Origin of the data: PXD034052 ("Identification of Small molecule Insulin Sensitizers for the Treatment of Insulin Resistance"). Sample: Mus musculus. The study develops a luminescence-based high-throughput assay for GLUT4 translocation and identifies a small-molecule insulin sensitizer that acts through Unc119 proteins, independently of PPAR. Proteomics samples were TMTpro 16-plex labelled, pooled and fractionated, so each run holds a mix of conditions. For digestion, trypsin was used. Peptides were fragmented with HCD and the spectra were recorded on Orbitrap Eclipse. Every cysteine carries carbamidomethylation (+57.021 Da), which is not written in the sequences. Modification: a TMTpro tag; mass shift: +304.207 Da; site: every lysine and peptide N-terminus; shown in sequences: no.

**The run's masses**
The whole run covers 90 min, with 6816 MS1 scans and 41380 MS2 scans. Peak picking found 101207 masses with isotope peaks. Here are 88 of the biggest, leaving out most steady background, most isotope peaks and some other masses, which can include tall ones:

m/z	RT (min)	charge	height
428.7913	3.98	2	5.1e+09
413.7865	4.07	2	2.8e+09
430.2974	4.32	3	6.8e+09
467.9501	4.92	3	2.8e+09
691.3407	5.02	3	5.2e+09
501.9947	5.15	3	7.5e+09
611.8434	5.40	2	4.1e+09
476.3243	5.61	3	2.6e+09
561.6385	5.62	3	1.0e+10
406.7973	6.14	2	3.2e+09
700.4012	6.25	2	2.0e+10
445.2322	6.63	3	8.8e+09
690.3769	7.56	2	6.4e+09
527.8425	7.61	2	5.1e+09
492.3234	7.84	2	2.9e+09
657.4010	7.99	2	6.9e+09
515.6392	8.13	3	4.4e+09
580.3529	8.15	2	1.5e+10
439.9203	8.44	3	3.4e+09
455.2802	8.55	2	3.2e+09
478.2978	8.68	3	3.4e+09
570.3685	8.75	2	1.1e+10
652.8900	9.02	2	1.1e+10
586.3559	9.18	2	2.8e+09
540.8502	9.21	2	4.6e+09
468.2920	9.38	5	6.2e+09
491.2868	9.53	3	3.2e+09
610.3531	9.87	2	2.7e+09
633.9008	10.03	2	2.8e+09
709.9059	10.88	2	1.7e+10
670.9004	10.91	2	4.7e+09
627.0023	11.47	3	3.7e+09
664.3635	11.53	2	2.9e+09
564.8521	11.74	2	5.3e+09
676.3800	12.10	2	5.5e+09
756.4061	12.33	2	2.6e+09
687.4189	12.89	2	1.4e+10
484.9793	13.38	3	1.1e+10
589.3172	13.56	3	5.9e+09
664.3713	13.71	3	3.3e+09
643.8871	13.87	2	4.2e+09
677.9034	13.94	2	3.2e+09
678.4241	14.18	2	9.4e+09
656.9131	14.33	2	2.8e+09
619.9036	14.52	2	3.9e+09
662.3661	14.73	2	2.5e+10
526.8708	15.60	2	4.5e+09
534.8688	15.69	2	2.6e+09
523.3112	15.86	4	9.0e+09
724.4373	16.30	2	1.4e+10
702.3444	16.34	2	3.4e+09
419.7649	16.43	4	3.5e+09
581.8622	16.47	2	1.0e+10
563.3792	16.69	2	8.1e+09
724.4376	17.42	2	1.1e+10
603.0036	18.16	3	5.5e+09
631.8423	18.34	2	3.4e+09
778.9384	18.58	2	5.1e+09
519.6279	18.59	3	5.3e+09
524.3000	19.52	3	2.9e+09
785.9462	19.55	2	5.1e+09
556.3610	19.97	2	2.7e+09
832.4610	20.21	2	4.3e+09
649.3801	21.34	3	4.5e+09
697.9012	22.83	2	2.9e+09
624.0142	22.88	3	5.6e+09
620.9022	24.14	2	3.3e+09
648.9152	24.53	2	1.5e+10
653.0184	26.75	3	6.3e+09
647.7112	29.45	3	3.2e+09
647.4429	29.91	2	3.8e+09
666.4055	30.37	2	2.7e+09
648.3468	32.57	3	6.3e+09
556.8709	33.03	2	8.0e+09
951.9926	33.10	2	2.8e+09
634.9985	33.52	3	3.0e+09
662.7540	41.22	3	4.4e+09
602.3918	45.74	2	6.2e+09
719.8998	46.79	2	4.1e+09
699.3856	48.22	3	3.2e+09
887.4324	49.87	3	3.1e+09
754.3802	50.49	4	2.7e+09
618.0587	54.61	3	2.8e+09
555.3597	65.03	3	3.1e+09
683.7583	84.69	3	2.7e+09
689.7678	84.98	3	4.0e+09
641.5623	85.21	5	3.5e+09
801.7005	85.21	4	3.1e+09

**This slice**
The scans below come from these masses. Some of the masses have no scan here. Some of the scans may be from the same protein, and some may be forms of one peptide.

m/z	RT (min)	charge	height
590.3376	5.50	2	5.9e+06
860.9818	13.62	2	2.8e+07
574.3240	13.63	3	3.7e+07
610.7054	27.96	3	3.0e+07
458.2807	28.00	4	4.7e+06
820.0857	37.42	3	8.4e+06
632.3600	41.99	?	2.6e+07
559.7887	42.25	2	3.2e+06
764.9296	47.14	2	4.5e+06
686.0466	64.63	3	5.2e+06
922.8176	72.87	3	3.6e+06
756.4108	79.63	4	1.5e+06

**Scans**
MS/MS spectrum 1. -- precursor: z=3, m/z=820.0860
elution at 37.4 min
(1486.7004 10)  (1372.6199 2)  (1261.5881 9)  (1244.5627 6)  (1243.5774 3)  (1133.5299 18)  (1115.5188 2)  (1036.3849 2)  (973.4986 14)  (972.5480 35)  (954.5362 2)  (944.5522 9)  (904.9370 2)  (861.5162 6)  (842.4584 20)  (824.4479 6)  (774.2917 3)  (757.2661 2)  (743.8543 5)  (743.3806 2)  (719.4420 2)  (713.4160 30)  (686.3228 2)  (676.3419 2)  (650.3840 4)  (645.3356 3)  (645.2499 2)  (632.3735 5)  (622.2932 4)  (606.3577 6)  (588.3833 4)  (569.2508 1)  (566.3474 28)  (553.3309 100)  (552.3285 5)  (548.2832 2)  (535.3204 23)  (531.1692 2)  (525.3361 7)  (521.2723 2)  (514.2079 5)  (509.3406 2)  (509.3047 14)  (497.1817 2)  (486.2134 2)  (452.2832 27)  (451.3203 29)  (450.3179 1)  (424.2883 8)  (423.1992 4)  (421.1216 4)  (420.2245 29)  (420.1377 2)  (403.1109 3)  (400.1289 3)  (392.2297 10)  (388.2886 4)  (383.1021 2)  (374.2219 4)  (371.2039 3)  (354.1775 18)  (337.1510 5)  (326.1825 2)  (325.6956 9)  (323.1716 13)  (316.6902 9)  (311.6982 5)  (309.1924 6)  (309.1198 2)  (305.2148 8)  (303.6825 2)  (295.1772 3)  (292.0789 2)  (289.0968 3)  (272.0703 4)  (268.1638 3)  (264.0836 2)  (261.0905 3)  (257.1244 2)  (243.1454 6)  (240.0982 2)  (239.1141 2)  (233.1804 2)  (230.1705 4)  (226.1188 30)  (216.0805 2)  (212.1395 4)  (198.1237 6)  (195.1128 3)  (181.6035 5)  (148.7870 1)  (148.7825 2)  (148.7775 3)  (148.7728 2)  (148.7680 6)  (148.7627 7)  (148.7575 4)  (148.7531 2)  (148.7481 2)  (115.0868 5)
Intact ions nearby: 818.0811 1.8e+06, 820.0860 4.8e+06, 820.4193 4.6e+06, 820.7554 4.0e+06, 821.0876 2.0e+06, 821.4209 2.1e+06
Peak assignments: 195.1128 = internal-PP; 198.1237 = internal-PQ-CO; 226.1188 = internal-PQ; 257.1244 = internal-QQ; 261.0905 = internal-ME; 264.0836 = internal-CM-CO; 289.0968 = internal-QC; 292.0789 = internal-CM; 305.2148 = intact tag; 323.1716 = internal-PPQ; 354.1775 = internal-QPQ; 403.1109 = internal-CME-H2O; 420.1377 = internal-QCM; 420.2245 = internal-PPPQ; 421.1216 = internal-CME; 424.2883 = a(1); 451.3203 = y(1); 452.2832 = b(1); 514.2079 = internal-PQQC; 525.3361 = a(2); 535.3204 = b(2)-H2O; 548.2832 = internal-PPQPQ; 553.3309 = b(2); 566.3474 = y(2); 622.2932 = y(7)-H2O(2+); 632.3735 = b(3)-H2O; 645.2499 = internal-PQQCM; 645.3356 = internal-PPPQPQ; 650.3840 = b(3); 676.3419 = internal-PPQPQQ; 686.3228 = y(8)-H2O(2+); 713.4160 = y(3); 743.8543 = y(9)(2+); 774.2917 = internal-PQQCME; 824.4479 = y(4)-H2O; 842.4584 = y(4); 904.9370 = y(12)(2+); 944.5522 = a(6); 954.5362 = b(6)-H2O; 972.5480 = b(6); 973.4986 = y(5); 1115.5188 = y(6)-H2O; 1133.5299 = y(6); 1243.5774 = y(7)-H2O; 1244.5627 = y(7)-NH3; 1261.5881 = y(7); 1372.6199 = y(8)-NH3; 1486.7004 = y(9)
Shortlist:
1. FTPPPQPQQCMEFDK (high)

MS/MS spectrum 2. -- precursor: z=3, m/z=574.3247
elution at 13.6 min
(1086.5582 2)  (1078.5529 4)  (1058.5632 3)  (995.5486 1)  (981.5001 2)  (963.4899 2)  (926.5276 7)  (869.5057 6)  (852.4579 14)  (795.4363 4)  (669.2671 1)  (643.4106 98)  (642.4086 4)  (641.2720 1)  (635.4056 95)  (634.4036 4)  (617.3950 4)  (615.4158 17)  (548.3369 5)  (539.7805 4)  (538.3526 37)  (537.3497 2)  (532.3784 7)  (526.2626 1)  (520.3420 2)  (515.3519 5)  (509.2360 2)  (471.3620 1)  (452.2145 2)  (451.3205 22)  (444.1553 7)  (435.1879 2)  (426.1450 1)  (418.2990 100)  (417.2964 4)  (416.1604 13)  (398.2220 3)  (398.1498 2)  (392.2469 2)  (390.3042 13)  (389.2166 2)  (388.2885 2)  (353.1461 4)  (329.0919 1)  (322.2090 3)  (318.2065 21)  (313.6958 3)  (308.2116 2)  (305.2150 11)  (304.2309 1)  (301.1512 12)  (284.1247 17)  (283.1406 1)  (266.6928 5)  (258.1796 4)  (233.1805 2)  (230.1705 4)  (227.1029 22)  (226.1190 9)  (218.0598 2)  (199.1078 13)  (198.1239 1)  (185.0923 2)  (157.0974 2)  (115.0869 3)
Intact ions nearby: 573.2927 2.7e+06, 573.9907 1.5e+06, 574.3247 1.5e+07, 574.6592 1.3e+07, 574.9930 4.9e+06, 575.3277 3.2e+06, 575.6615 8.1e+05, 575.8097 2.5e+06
Peak assignments: 157.0974 = internal-PS-CO; 185.0923 = internal-PS; 198.1239 = internal-PQ-CO; 199.1078 = internal-PE-CO; 218.0598 = internal-GC; 226.1190 = internal-PQ; 227.1029 = internal-PE; 284.1247 = internal-PEG; 305.2150 = intact tag; 318.2065 = y(3)(2+); 389.2166 = y(4)-H2O(2+); 390.3042 = a(1); 398.2220 = y(4)(2+); 418.2990 = b(1); 444.1553 = internal-PEGC; 451.3205 = y(1); 452.2145 = internal-PQPE; 509.2360 = internal-PQPEG; 515.3519 = b(2); 520.3420 = y(2)-H2O; 538.3526 = y(2); 539.7805 = y(7)(2+); 615.4158 = a(3); 617.3950 = y(3)-H2O; 635.4056 = y(3); 643.4106 = b(3); 669.2671 = internal-PQPEGC; 795.4363 = y(4); 852.4579 = y(5); 869.5057 = b(5); 926.5276 = b(6); 963.4899 = y(6)-H2O; 981.5001 = y(6); 1058.5632 = a(7); 1078.5529 = y(7); 1086.5582 = b(7)
Shortlist:
1. LPQPEGCPSK (high)

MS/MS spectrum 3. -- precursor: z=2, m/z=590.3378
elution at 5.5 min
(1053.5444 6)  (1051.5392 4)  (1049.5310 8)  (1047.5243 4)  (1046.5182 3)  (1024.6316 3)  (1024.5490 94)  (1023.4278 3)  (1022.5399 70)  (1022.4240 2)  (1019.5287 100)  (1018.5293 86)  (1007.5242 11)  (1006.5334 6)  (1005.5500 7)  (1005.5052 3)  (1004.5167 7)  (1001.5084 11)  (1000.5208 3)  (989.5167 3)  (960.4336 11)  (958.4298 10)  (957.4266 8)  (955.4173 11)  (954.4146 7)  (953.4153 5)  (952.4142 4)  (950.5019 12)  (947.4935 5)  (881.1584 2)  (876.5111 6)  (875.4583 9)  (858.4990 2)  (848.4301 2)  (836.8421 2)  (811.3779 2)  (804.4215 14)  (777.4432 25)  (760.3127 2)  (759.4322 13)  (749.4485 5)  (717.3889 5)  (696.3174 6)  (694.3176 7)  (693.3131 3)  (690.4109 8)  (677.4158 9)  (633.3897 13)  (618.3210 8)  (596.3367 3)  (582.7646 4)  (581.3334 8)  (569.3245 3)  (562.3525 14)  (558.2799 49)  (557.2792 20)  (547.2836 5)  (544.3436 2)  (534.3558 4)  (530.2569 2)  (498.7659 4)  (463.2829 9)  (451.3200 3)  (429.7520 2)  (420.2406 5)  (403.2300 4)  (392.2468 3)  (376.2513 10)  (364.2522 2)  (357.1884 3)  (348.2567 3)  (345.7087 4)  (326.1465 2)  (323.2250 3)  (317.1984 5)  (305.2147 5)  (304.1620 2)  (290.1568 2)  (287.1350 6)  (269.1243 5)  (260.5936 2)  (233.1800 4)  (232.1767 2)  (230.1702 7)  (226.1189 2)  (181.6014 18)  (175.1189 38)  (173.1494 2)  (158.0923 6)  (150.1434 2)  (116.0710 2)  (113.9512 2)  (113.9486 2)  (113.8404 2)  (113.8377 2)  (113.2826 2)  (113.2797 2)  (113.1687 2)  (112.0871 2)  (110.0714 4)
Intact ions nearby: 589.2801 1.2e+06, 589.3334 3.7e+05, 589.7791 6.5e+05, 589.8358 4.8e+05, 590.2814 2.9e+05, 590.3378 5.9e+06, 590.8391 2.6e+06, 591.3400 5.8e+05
Peak assignments: 112.0871 = Imm-R-NH3; 158.0923 = y(1)-NH3; 175.1189 = y(1); 287.1350 = y(2)-NH3; 304.1620 = y(2); 305.2147 = intact tag; 348.2567 = a(1); 376.2513 = b(1); 403.2300 = y(3); 463.2829 = b(2); 530.2569 = y(5)-NH3; 534.3558 = a(3); 544.3436 = b(3)-H2O; 547.2836 = y(5); 562.3525 = b(3); 581.3334 = parent-H2O(2+); 618.3210 = y(6); 633.3897 = b(4); 690.4109 = b(5); 717.3889 = y(7); 749.4485 = a(6); 759.4322 = b(6)-H2O; 777.4432 = b(6); 804.4215 = y(8); 858.4990 = b(7)-H2O; 876.5111 = b(7); 1005.5500 = b(8)
Shortlist:
1. ASVAGSVER (high)

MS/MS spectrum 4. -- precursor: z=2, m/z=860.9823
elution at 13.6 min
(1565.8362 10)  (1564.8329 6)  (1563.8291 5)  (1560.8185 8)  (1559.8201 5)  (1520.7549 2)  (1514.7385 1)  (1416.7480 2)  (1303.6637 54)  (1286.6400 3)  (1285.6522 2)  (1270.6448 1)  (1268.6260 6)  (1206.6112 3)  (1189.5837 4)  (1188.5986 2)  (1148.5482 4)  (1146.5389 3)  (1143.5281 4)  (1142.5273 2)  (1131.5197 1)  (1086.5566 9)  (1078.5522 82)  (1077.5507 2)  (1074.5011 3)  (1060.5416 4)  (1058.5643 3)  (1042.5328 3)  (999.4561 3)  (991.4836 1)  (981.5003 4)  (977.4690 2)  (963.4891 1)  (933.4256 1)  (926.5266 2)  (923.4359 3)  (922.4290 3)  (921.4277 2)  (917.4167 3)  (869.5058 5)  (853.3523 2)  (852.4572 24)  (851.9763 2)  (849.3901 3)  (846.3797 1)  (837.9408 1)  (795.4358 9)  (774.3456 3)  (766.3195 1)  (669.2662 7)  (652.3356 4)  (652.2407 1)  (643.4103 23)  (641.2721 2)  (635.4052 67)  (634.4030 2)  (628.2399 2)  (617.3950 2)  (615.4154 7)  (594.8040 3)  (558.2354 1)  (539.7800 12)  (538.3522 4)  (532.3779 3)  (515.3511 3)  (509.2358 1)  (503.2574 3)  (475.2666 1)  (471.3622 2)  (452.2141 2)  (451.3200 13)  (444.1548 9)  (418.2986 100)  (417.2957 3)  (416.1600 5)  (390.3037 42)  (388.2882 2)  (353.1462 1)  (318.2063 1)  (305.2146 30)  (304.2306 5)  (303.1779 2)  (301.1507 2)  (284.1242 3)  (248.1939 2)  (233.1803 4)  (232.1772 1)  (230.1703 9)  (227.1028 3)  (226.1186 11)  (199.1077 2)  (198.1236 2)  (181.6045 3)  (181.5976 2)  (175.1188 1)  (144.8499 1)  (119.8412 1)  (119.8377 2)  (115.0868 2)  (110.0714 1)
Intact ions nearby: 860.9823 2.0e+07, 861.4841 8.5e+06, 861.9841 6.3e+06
Same neutral mass as scan 2, at another charge and at about the same time. Recurring here: that scan's y(1), y(2), y(3), y(4), y(5), y(6), y(7) and y(7)(2+).
Peak assignments: 198.1236 = internal-PQ-CO; 199.1077 = internal-PE-CO; 226.1186 = internal-PQ; 227.1028 = internal-PE; 284.1242 = internal-PEG; 305.2146 = intact tag; 390.3037 = a(1); 418.2986 = b(1); 444.1548 = internal-PEGC; 451.3200 = y(1); 452.2141 = internal-PQPE; 509.2358 = internal-PQPEG; 515.3511 = b(2); 538.3522 = y(2); 539.7800 = y(7)(2+); 594.8040 = y(8)-H2O(2+); 615.4154 = a(3); 617.3950 = y(3)-H2O; 628.2399 = internal-PEGCPS; 635.4052 = y(3); 643.4103 = b(3); 652.3356 = y(9)(2+); 669.2662 = internal-PQPEGC; 795.4358 = y(4); 851.9763 = parent-H2O(2+); 852.4572 = y(5); 869.5058 = b(5); 926.5266 = b(6); 963.4891 = y(6)-H2O; 981.5003 = y(6); 1058.5643 = a(7); 1060.5416 = y(7)-H2O; 1078.5522 = y(7); 1086.5566 = b(7); 1188.5986 = y(8)-H2O; 1189.5837 = y(8)-NH3; 1206.6112 = y(8); 1270.6448 = b(9); 1285.6522 = y(9)-H2O; 1286.6400 = y(9)-NH3; 1303.6637 = y(9)
Shortlist:
1. LPQPEGCPSK (high)

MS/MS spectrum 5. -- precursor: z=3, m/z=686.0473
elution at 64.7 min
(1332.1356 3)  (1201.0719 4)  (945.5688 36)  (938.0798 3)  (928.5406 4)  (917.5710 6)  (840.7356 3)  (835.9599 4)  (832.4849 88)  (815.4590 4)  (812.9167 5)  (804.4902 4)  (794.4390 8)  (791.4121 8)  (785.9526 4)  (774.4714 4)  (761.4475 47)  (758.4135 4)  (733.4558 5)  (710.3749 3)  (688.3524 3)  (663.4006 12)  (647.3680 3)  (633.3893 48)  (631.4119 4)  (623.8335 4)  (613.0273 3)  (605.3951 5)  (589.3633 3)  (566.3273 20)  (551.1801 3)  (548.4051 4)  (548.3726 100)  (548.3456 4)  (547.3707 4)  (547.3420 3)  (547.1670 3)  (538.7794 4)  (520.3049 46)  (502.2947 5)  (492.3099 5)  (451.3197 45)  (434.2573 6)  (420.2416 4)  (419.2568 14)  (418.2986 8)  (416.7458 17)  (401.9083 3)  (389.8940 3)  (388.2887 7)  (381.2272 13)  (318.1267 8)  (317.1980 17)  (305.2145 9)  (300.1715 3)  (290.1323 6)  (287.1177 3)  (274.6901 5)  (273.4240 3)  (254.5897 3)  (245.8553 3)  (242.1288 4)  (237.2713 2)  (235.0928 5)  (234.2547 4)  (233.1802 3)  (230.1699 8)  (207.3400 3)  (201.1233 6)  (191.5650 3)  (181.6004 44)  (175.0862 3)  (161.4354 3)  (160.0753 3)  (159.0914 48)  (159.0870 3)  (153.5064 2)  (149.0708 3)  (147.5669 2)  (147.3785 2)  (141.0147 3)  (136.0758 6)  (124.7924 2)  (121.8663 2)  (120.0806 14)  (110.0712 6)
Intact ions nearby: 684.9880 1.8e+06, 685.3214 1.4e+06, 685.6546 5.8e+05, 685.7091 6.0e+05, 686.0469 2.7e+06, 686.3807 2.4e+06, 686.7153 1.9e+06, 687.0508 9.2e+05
Peak assignments: 159.0914 = Imm-W; 274.6901 = y(2)(2+); 290.1323 = internal-WM-CO; 300.1715 = internal-IW; 305.2145 = intact tag; 318.1267 = internal-WM; 419.2568 = b(1); 451.3197 = y(1); 492.3099 = a(2); 502.2947 = b(2)-H2O; 520.3049 = b(2); 548.3726 = y(2); 605.3951 = a(3); 633.3893 = b(3); 663.4006 = y(3); 733.4558 = a(4); 761.4475 = b(4); 794.4390 = y(4); 804.4902 = a(5); 815.4590 = b(5)-NH3; 832.4849 = b(5); 917.5710 = a(6); 928.5406 = b(6)-NH3; 945.5688 = b(6)
Shortlist:
1. NTLQAIWMMDPK (high)

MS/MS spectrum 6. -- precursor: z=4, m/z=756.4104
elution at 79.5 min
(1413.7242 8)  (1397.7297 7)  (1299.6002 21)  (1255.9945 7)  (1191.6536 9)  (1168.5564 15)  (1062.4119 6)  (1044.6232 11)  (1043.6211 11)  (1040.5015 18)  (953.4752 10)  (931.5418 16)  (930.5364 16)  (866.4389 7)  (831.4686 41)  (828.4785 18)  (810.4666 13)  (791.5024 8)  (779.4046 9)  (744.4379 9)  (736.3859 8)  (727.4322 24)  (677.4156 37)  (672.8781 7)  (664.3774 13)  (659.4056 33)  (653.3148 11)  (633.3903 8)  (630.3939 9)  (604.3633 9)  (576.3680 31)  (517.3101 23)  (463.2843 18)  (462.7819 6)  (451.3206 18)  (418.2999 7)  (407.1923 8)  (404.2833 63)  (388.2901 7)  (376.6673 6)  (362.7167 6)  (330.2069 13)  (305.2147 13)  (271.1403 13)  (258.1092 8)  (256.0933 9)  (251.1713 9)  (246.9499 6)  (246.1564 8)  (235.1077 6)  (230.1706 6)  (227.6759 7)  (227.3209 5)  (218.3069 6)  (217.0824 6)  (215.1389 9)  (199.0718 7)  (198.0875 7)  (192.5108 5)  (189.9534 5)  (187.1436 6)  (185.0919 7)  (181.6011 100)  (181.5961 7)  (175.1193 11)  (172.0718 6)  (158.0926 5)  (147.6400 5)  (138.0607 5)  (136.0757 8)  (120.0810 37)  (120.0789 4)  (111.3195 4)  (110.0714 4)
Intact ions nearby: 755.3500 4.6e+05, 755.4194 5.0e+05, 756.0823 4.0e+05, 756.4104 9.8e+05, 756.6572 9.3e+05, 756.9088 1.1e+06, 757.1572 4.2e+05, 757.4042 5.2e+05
Peak assignments: 158.0926 = y(1)-NH3; 175.1193 = y(1); 246.1564 = y(2); 305.2147 = intact tag; 463.2843 = b(2); 517.3101 = y(5); 576.3680 = b(3); 630.3939 = y(6); 659.4056 = b(4)-H2O; 677.4156 = b(4); 744.4379 = y(7); 831.4686 = y(8); 930.5364 = y(9); 931.5418 = y(9)+i; 1043.6211 = y(10); 1044.6232 = y(10)+i; 1191.6536 = b(9)
Shortlist:
1. GTITIQDTGIGMTQEELVSNLGTIAR (fairly high)

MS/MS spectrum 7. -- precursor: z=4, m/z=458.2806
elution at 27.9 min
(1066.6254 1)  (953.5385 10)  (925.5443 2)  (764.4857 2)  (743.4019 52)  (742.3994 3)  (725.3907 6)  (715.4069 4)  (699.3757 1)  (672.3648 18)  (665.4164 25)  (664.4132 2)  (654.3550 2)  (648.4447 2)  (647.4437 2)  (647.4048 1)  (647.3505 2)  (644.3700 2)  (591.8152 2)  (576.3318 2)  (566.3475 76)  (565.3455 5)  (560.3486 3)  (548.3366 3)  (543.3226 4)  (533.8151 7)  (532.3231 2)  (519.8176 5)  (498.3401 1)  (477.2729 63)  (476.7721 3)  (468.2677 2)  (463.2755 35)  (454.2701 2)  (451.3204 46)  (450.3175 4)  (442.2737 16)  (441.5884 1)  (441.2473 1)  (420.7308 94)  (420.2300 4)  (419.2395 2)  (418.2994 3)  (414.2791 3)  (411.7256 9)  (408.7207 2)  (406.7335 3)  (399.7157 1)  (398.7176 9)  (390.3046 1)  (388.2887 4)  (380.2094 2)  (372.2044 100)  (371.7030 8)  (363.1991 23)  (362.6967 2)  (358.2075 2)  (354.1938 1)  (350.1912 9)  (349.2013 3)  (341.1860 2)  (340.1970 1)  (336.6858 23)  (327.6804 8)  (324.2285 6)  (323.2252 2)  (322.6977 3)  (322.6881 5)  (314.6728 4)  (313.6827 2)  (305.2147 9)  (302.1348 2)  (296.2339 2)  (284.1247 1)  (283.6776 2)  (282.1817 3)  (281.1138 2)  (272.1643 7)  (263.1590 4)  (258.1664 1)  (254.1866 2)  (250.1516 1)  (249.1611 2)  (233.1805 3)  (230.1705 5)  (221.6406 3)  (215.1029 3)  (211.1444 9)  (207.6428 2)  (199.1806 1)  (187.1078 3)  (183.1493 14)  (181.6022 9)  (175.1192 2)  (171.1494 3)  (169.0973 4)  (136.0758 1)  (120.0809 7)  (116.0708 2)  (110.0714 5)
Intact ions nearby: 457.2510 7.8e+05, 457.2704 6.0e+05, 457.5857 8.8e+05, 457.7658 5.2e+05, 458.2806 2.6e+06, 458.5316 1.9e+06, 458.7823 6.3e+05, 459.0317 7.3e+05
Peak assignments: 110.0714 = Imm-H; 169.0973 = internal-AP; 183.1493 = internal-PL-CO; 187.1078 = internal-VD-CO; 211.1444 = internal-PL; 215.1029 = internal-VD; 221.6406 = b(1)(2+); 263.1590 = b(2)-H2O(2+); 272.1643 = b(2)(2+); 282.1817 = internal-APL; 283.6776 = y(2)(2+); 284.1247 = internal-TEA-H2O; 302.1348 = internal-TEA; 305.2147 = intact tag; 324.2285 = internal-PLL; 327.6804 = b(3)-H2O(2+); 336.6858 = b(3)(2+); 363.1991 = b(4)-H2O(2+); 372.2044 = b(4)(2+); 411.7256 = b(5)-H2O(2+); 414.2791 = a(1); 420.7308 = b(5)(2+); 442.2737 = b(1); 451.3204 = y(1); 468.2677 = b(6)-H2O(2+); 477.2729 = b(6)(2+); 533.8151 = b(7)(2+); 543.3226 = b(2); 548.3366 = y(2)-H2O; 566.3475 = y(2); 644.3700 = a(3); 647.4048 = y(3)-H2O; 654.3550 = b(3)-H2O; 665.4164 = y(3); 672.3648 = b(3); 715.4069 = a(4); 725.3907 = b(4)-H2O; 743.4019 = b(4); 764.4857 = y(4); 925.5443 = a(6); 953.5385 = b(6); 1066.6254 = b(7)
Shortlist:
1. HTEAPLLVVDK (high)

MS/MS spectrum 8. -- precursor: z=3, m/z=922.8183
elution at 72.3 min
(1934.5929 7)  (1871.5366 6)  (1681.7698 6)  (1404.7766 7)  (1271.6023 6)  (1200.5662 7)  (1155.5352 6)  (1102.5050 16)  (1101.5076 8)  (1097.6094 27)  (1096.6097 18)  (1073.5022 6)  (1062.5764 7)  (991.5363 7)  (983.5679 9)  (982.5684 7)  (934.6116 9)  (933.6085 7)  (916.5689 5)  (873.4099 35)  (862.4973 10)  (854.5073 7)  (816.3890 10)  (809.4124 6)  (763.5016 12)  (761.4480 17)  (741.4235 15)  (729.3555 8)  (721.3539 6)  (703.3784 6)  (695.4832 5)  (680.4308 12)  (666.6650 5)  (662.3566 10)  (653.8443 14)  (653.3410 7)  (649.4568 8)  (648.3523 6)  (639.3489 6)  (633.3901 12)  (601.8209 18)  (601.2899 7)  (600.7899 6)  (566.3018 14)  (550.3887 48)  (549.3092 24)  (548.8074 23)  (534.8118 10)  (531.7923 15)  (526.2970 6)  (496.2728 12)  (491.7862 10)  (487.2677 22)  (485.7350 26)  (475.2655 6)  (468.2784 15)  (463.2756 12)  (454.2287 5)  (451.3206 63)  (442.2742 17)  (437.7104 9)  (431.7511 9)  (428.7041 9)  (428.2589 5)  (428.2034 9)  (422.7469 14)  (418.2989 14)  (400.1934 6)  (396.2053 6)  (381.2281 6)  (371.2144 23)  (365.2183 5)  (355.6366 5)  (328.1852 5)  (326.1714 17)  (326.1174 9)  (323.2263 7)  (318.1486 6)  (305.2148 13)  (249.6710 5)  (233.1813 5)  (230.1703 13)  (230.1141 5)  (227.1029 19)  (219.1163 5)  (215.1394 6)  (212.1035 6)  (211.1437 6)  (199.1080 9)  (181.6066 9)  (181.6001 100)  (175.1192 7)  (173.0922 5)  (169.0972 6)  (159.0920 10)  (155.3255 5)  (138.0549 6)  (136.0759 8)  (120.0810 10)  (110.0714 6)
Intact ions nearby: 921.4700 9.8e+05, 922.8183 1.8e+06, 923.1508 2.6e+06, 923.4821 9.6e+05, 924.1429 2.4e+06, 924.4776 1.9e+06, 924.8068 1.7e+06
Peak assignments: nothing assigned
Shortlist: unknown

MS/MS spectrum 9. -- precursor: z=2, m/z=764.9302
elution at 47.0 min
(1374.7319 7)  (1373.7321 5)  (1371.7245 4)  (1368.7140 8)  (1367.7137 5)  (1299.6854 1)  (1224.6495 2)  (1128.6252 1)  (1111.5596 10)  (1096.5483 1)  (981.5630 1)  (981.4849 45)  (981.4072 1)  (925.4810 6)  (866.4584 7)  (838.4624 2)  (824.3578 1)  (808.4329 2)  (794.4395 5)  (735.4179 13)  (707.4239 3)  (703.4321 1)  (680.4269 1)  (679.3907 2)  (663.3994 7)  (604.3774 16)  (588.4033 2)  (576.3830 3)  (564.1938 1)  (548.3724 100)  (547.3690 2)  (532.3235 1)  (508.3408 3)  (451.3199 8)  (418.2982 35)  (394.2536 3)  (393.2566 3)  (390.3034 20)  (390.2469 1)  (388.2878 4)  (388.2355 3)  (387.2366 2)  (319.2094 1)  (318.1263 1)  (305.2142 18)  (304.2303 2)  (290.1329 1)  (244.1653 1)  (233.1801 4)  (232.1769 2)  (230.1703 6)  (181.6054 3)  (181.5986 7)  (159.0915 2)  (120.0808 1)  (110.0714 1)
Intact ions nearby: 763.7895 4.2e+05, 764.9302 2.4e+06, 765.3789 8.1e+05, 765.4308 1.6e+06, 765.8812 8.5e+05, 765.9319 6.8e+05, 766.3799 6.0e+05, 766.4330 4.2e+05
Against scan 5, this peptide measures about 527.27 Da lighter. Recurring here: that scan's y(1), y(2), y(3) and y(4). Moved by the same mass: scan 5's b(6) to 418.2982 (b(1) here).
Peak assignments: 159.0915 = Imm-W; 290.1329 = internal-WM-CO; 305.2142 = intact tag; 318.1263 = internal-WM; 390.3034 = a(1); 418.2982 = b(1); 451.3199 = y(1); 548.3724 = y(2); 564.1938 = internal-WMMD; 576.3830 = a(2); 604.3774 = b(2); 663.3994 = y(3); 707.4239 = a(3); 735.4179 = b(3); 794.4395 = y(4); 838.4624 = a(4); 866.4584 = b(4); 925.4810 = y(5); 981.4849 = b(5); 1111.5596 = y(6)
Shortlist:
1. IWMMDPK (high)

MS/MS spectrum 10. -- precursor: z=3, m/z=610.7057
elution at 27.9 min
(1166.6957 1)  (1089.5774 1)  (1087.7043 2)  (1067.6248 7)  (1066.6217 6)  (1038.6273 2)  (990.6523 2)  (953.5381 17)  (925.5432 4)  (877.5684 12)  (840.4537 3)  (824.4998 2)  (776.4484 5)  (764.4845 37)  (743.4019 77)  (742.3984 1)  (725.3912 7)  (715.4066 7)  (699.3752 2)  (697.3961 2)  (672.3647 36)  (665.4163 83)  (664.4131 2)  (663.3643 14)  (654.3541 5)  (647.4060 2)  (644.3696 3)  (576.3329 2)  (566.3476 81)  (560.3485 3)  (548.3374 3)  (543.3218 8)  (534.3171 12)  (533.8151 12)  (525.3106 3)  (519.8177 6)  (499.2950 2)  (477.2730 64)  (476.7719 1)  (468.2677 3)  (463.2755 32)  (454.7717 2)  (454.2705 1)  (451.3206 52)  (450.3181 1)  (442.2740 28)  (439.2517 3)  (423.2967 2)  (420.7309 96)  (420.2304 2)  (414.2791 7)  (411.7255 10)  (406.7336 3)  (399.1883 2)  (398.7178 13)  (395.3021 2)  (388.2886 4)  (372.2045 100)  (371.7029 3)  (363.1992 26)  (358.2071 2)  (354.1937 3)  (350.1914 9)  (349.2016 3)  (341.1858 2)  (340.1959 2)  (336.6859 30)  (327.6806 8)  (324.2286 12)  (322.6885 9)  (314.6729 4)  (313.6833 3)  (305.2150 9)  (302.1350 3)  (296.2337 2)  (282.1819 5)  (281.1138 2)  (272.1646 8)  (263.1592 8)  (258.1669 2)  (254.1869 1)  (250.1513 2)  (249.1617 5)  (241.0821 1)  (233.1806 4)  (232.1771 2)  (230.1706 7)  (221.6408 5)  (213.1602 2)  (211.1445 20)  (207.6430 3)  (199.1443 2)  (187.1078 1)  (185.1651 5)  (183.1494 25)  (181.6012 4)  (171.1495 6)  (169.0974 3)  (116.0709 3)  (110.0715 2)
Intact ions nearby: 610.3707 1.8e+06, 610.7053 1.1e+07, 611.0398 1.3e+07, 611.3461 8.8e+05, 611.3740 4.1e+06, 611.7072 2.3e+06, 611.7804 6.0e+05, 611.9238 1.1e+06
Same neutral mass as scan 7, in a different charge state and at about the same time. Recurring here: scan 7's b(6), b(6)(2+), b(7), b(7)(2+), y(1), y(2), y(3) and y(4).
Peak assignments: 110.0715 = Imm-H; 169.0974 = internal-AP; 171.1495 = internal-VV-CO; 183.1494 = internal-PL-CO; 185.1651 = internal-LV-CO; 199.1443 = internal-VV; 211.1445 = internal-PL; 213.1602 = internal-LV; 221.6408 = b(1)(2+); 263.1592 = b(2)-H2O(2+); 272.1646 = b(2)(2+); 282.1819 = internal-APL; 302.1350 = internal-TEA; 305.2150 = intact tag; 324.2286 = internal-PLL; 327.6806 = b(3)-H2O(2+); 336.6859 = b(3)(2+); 363.1992 = b(4)-H2O(2+); 372.2045 = b(4)(2+); 399.1883 = internal-TEAP; 411.7255 = b(5)-H2O(2+); 414.2791 = a(1); 420.7309 = b(5)(2+); 423.2967 = internal-PLLV; 442.2740 = b(1); 451.3206 = y(1); 468.2677 = b(6)-H2O(2+); 477.2730 = b(6)(2+); 525.3106 = b(2)-H2O; 533.8151 = b(7)(2+); 534.3171 = b(7)(2+)+i; 543.3218 = b(2); 548.3374 = y(2)-H2O; 566.3476 = y(2); 644.3696 = a(3); 647.4060 = y(3)-H2O; 654.3541 = b(3)-H2O; 665.4163 = y(3); 672.3647 = b(3); 715.4066 = a(4); 725.3912 = b(4)-H2O; 743.4019 = b(4); 764.4845 = y(4); 840.4537 = b(5); 877.5684 = y(5); 925.5432 = a(6); 953.5381 = b(6); 990.6523 = y(6); 1038.6273 = a(7); 1066.6217 = b(7); 1067.6248 = b(7)+i; 1087.7043 = y(7)
Shortlist:
1. HTEAPLLVVDK (high)

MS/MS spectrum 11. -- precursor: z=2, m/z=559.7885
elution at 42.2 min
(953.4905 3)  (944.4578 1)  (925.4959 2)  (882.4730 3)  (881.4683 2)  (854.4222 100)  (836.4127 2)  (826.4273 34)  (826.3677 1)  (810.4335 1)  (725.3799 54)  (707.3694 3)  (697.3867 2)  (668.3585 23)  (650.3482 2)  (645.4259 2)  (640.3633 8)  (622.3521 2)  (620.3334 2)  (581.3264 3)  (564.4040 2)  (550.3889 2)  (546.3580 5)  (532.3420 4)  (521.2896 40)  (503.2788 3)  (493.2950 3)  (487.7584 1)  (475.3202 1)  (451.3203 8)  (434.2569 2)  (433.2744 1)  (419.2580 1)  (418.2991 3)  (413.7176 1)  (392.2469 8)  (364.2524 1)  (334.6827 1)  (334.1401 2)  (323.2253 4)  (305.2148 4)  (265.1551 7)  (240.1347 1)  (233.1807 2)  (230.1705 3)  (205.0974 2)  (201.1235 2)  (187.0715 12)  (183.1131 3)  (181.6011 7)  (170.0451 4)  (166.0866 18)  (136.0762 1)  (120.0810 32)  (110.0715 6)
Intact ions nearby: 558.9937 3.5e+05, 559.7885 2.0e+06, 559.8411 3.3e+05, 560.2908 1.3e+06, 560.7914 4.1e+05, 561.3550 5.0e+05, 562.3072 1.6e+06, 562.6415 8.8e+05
Peak assignments: 120.0810 = Imm-F; 166.0866 = y(1); 187.0715 = internal-GE; 205.0974 = internal-FG; 265.1551 = y(2); 305.2148 = intact tag; 334.1401 = internal-EFG; 364.2524 = a(1); 392.2469 = b(1); 493.2950 = a(2); 503.2788 = b(2)-H2O; 521.2896 = b(2); 640.3633 = a(3); 650.3482 = b(3)-H2O; 668.3585 = b(3); 697.3867 = a(4); 707.3694 = b(4)-H2O; 725.3799 = b(4); 826.4273 = a(5); 836.4127 = b(5)-H2O; 854.4222 = b(5); 925.4959 = a(6); 953.4905 = b(6)
Shortlist:
1. SEFGEVF (high)

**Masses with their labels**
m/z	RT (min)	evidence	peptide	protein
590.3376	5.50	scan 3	ASVAGSVER	Exosc2
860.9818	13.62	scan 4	LPQPEGCPSK	Ptk7
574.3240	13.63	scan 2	LPQPEGCPSK	Ptk7
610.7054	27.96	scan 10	HTEAPLLVVDK	Ptk7
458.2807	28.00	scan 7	HTEAPLLVVDK	Ptk7
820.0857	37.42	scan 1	FTPPPQPQQCMEFDK	Ptk7
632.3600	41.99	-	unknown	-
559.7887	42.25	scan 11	SEFGEVF	Ptk7 (or a close relative)
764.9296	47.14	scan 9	IWMMDPK	Trap1
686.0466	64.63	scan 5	NTLQAIWMMDPK	Trap1
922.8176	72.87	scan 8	unknown	-
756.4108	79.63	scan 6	GTITIQDTGIGMTQEELVSNLGTIAR	Trap1

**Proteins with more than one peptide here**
- Scans 1, 2, 4, 7, 10 and 11: 4 peptides of Inactive tyrosine-protein kinase 7 (Ptk7, Q8BKG3). These scans cover residues 496-510, 666-676, 797-803 and 1018-1027 of its 1062 residues. 1 of the peptides could also come from a close relative.
- Scans 5, 6 and 9: 3 peptides of Heat shock protein 75 kDa, mitochondrial (Trap1, Q9CQN1). These scans cover residues 154-179 and 295-306 of its 706 residues.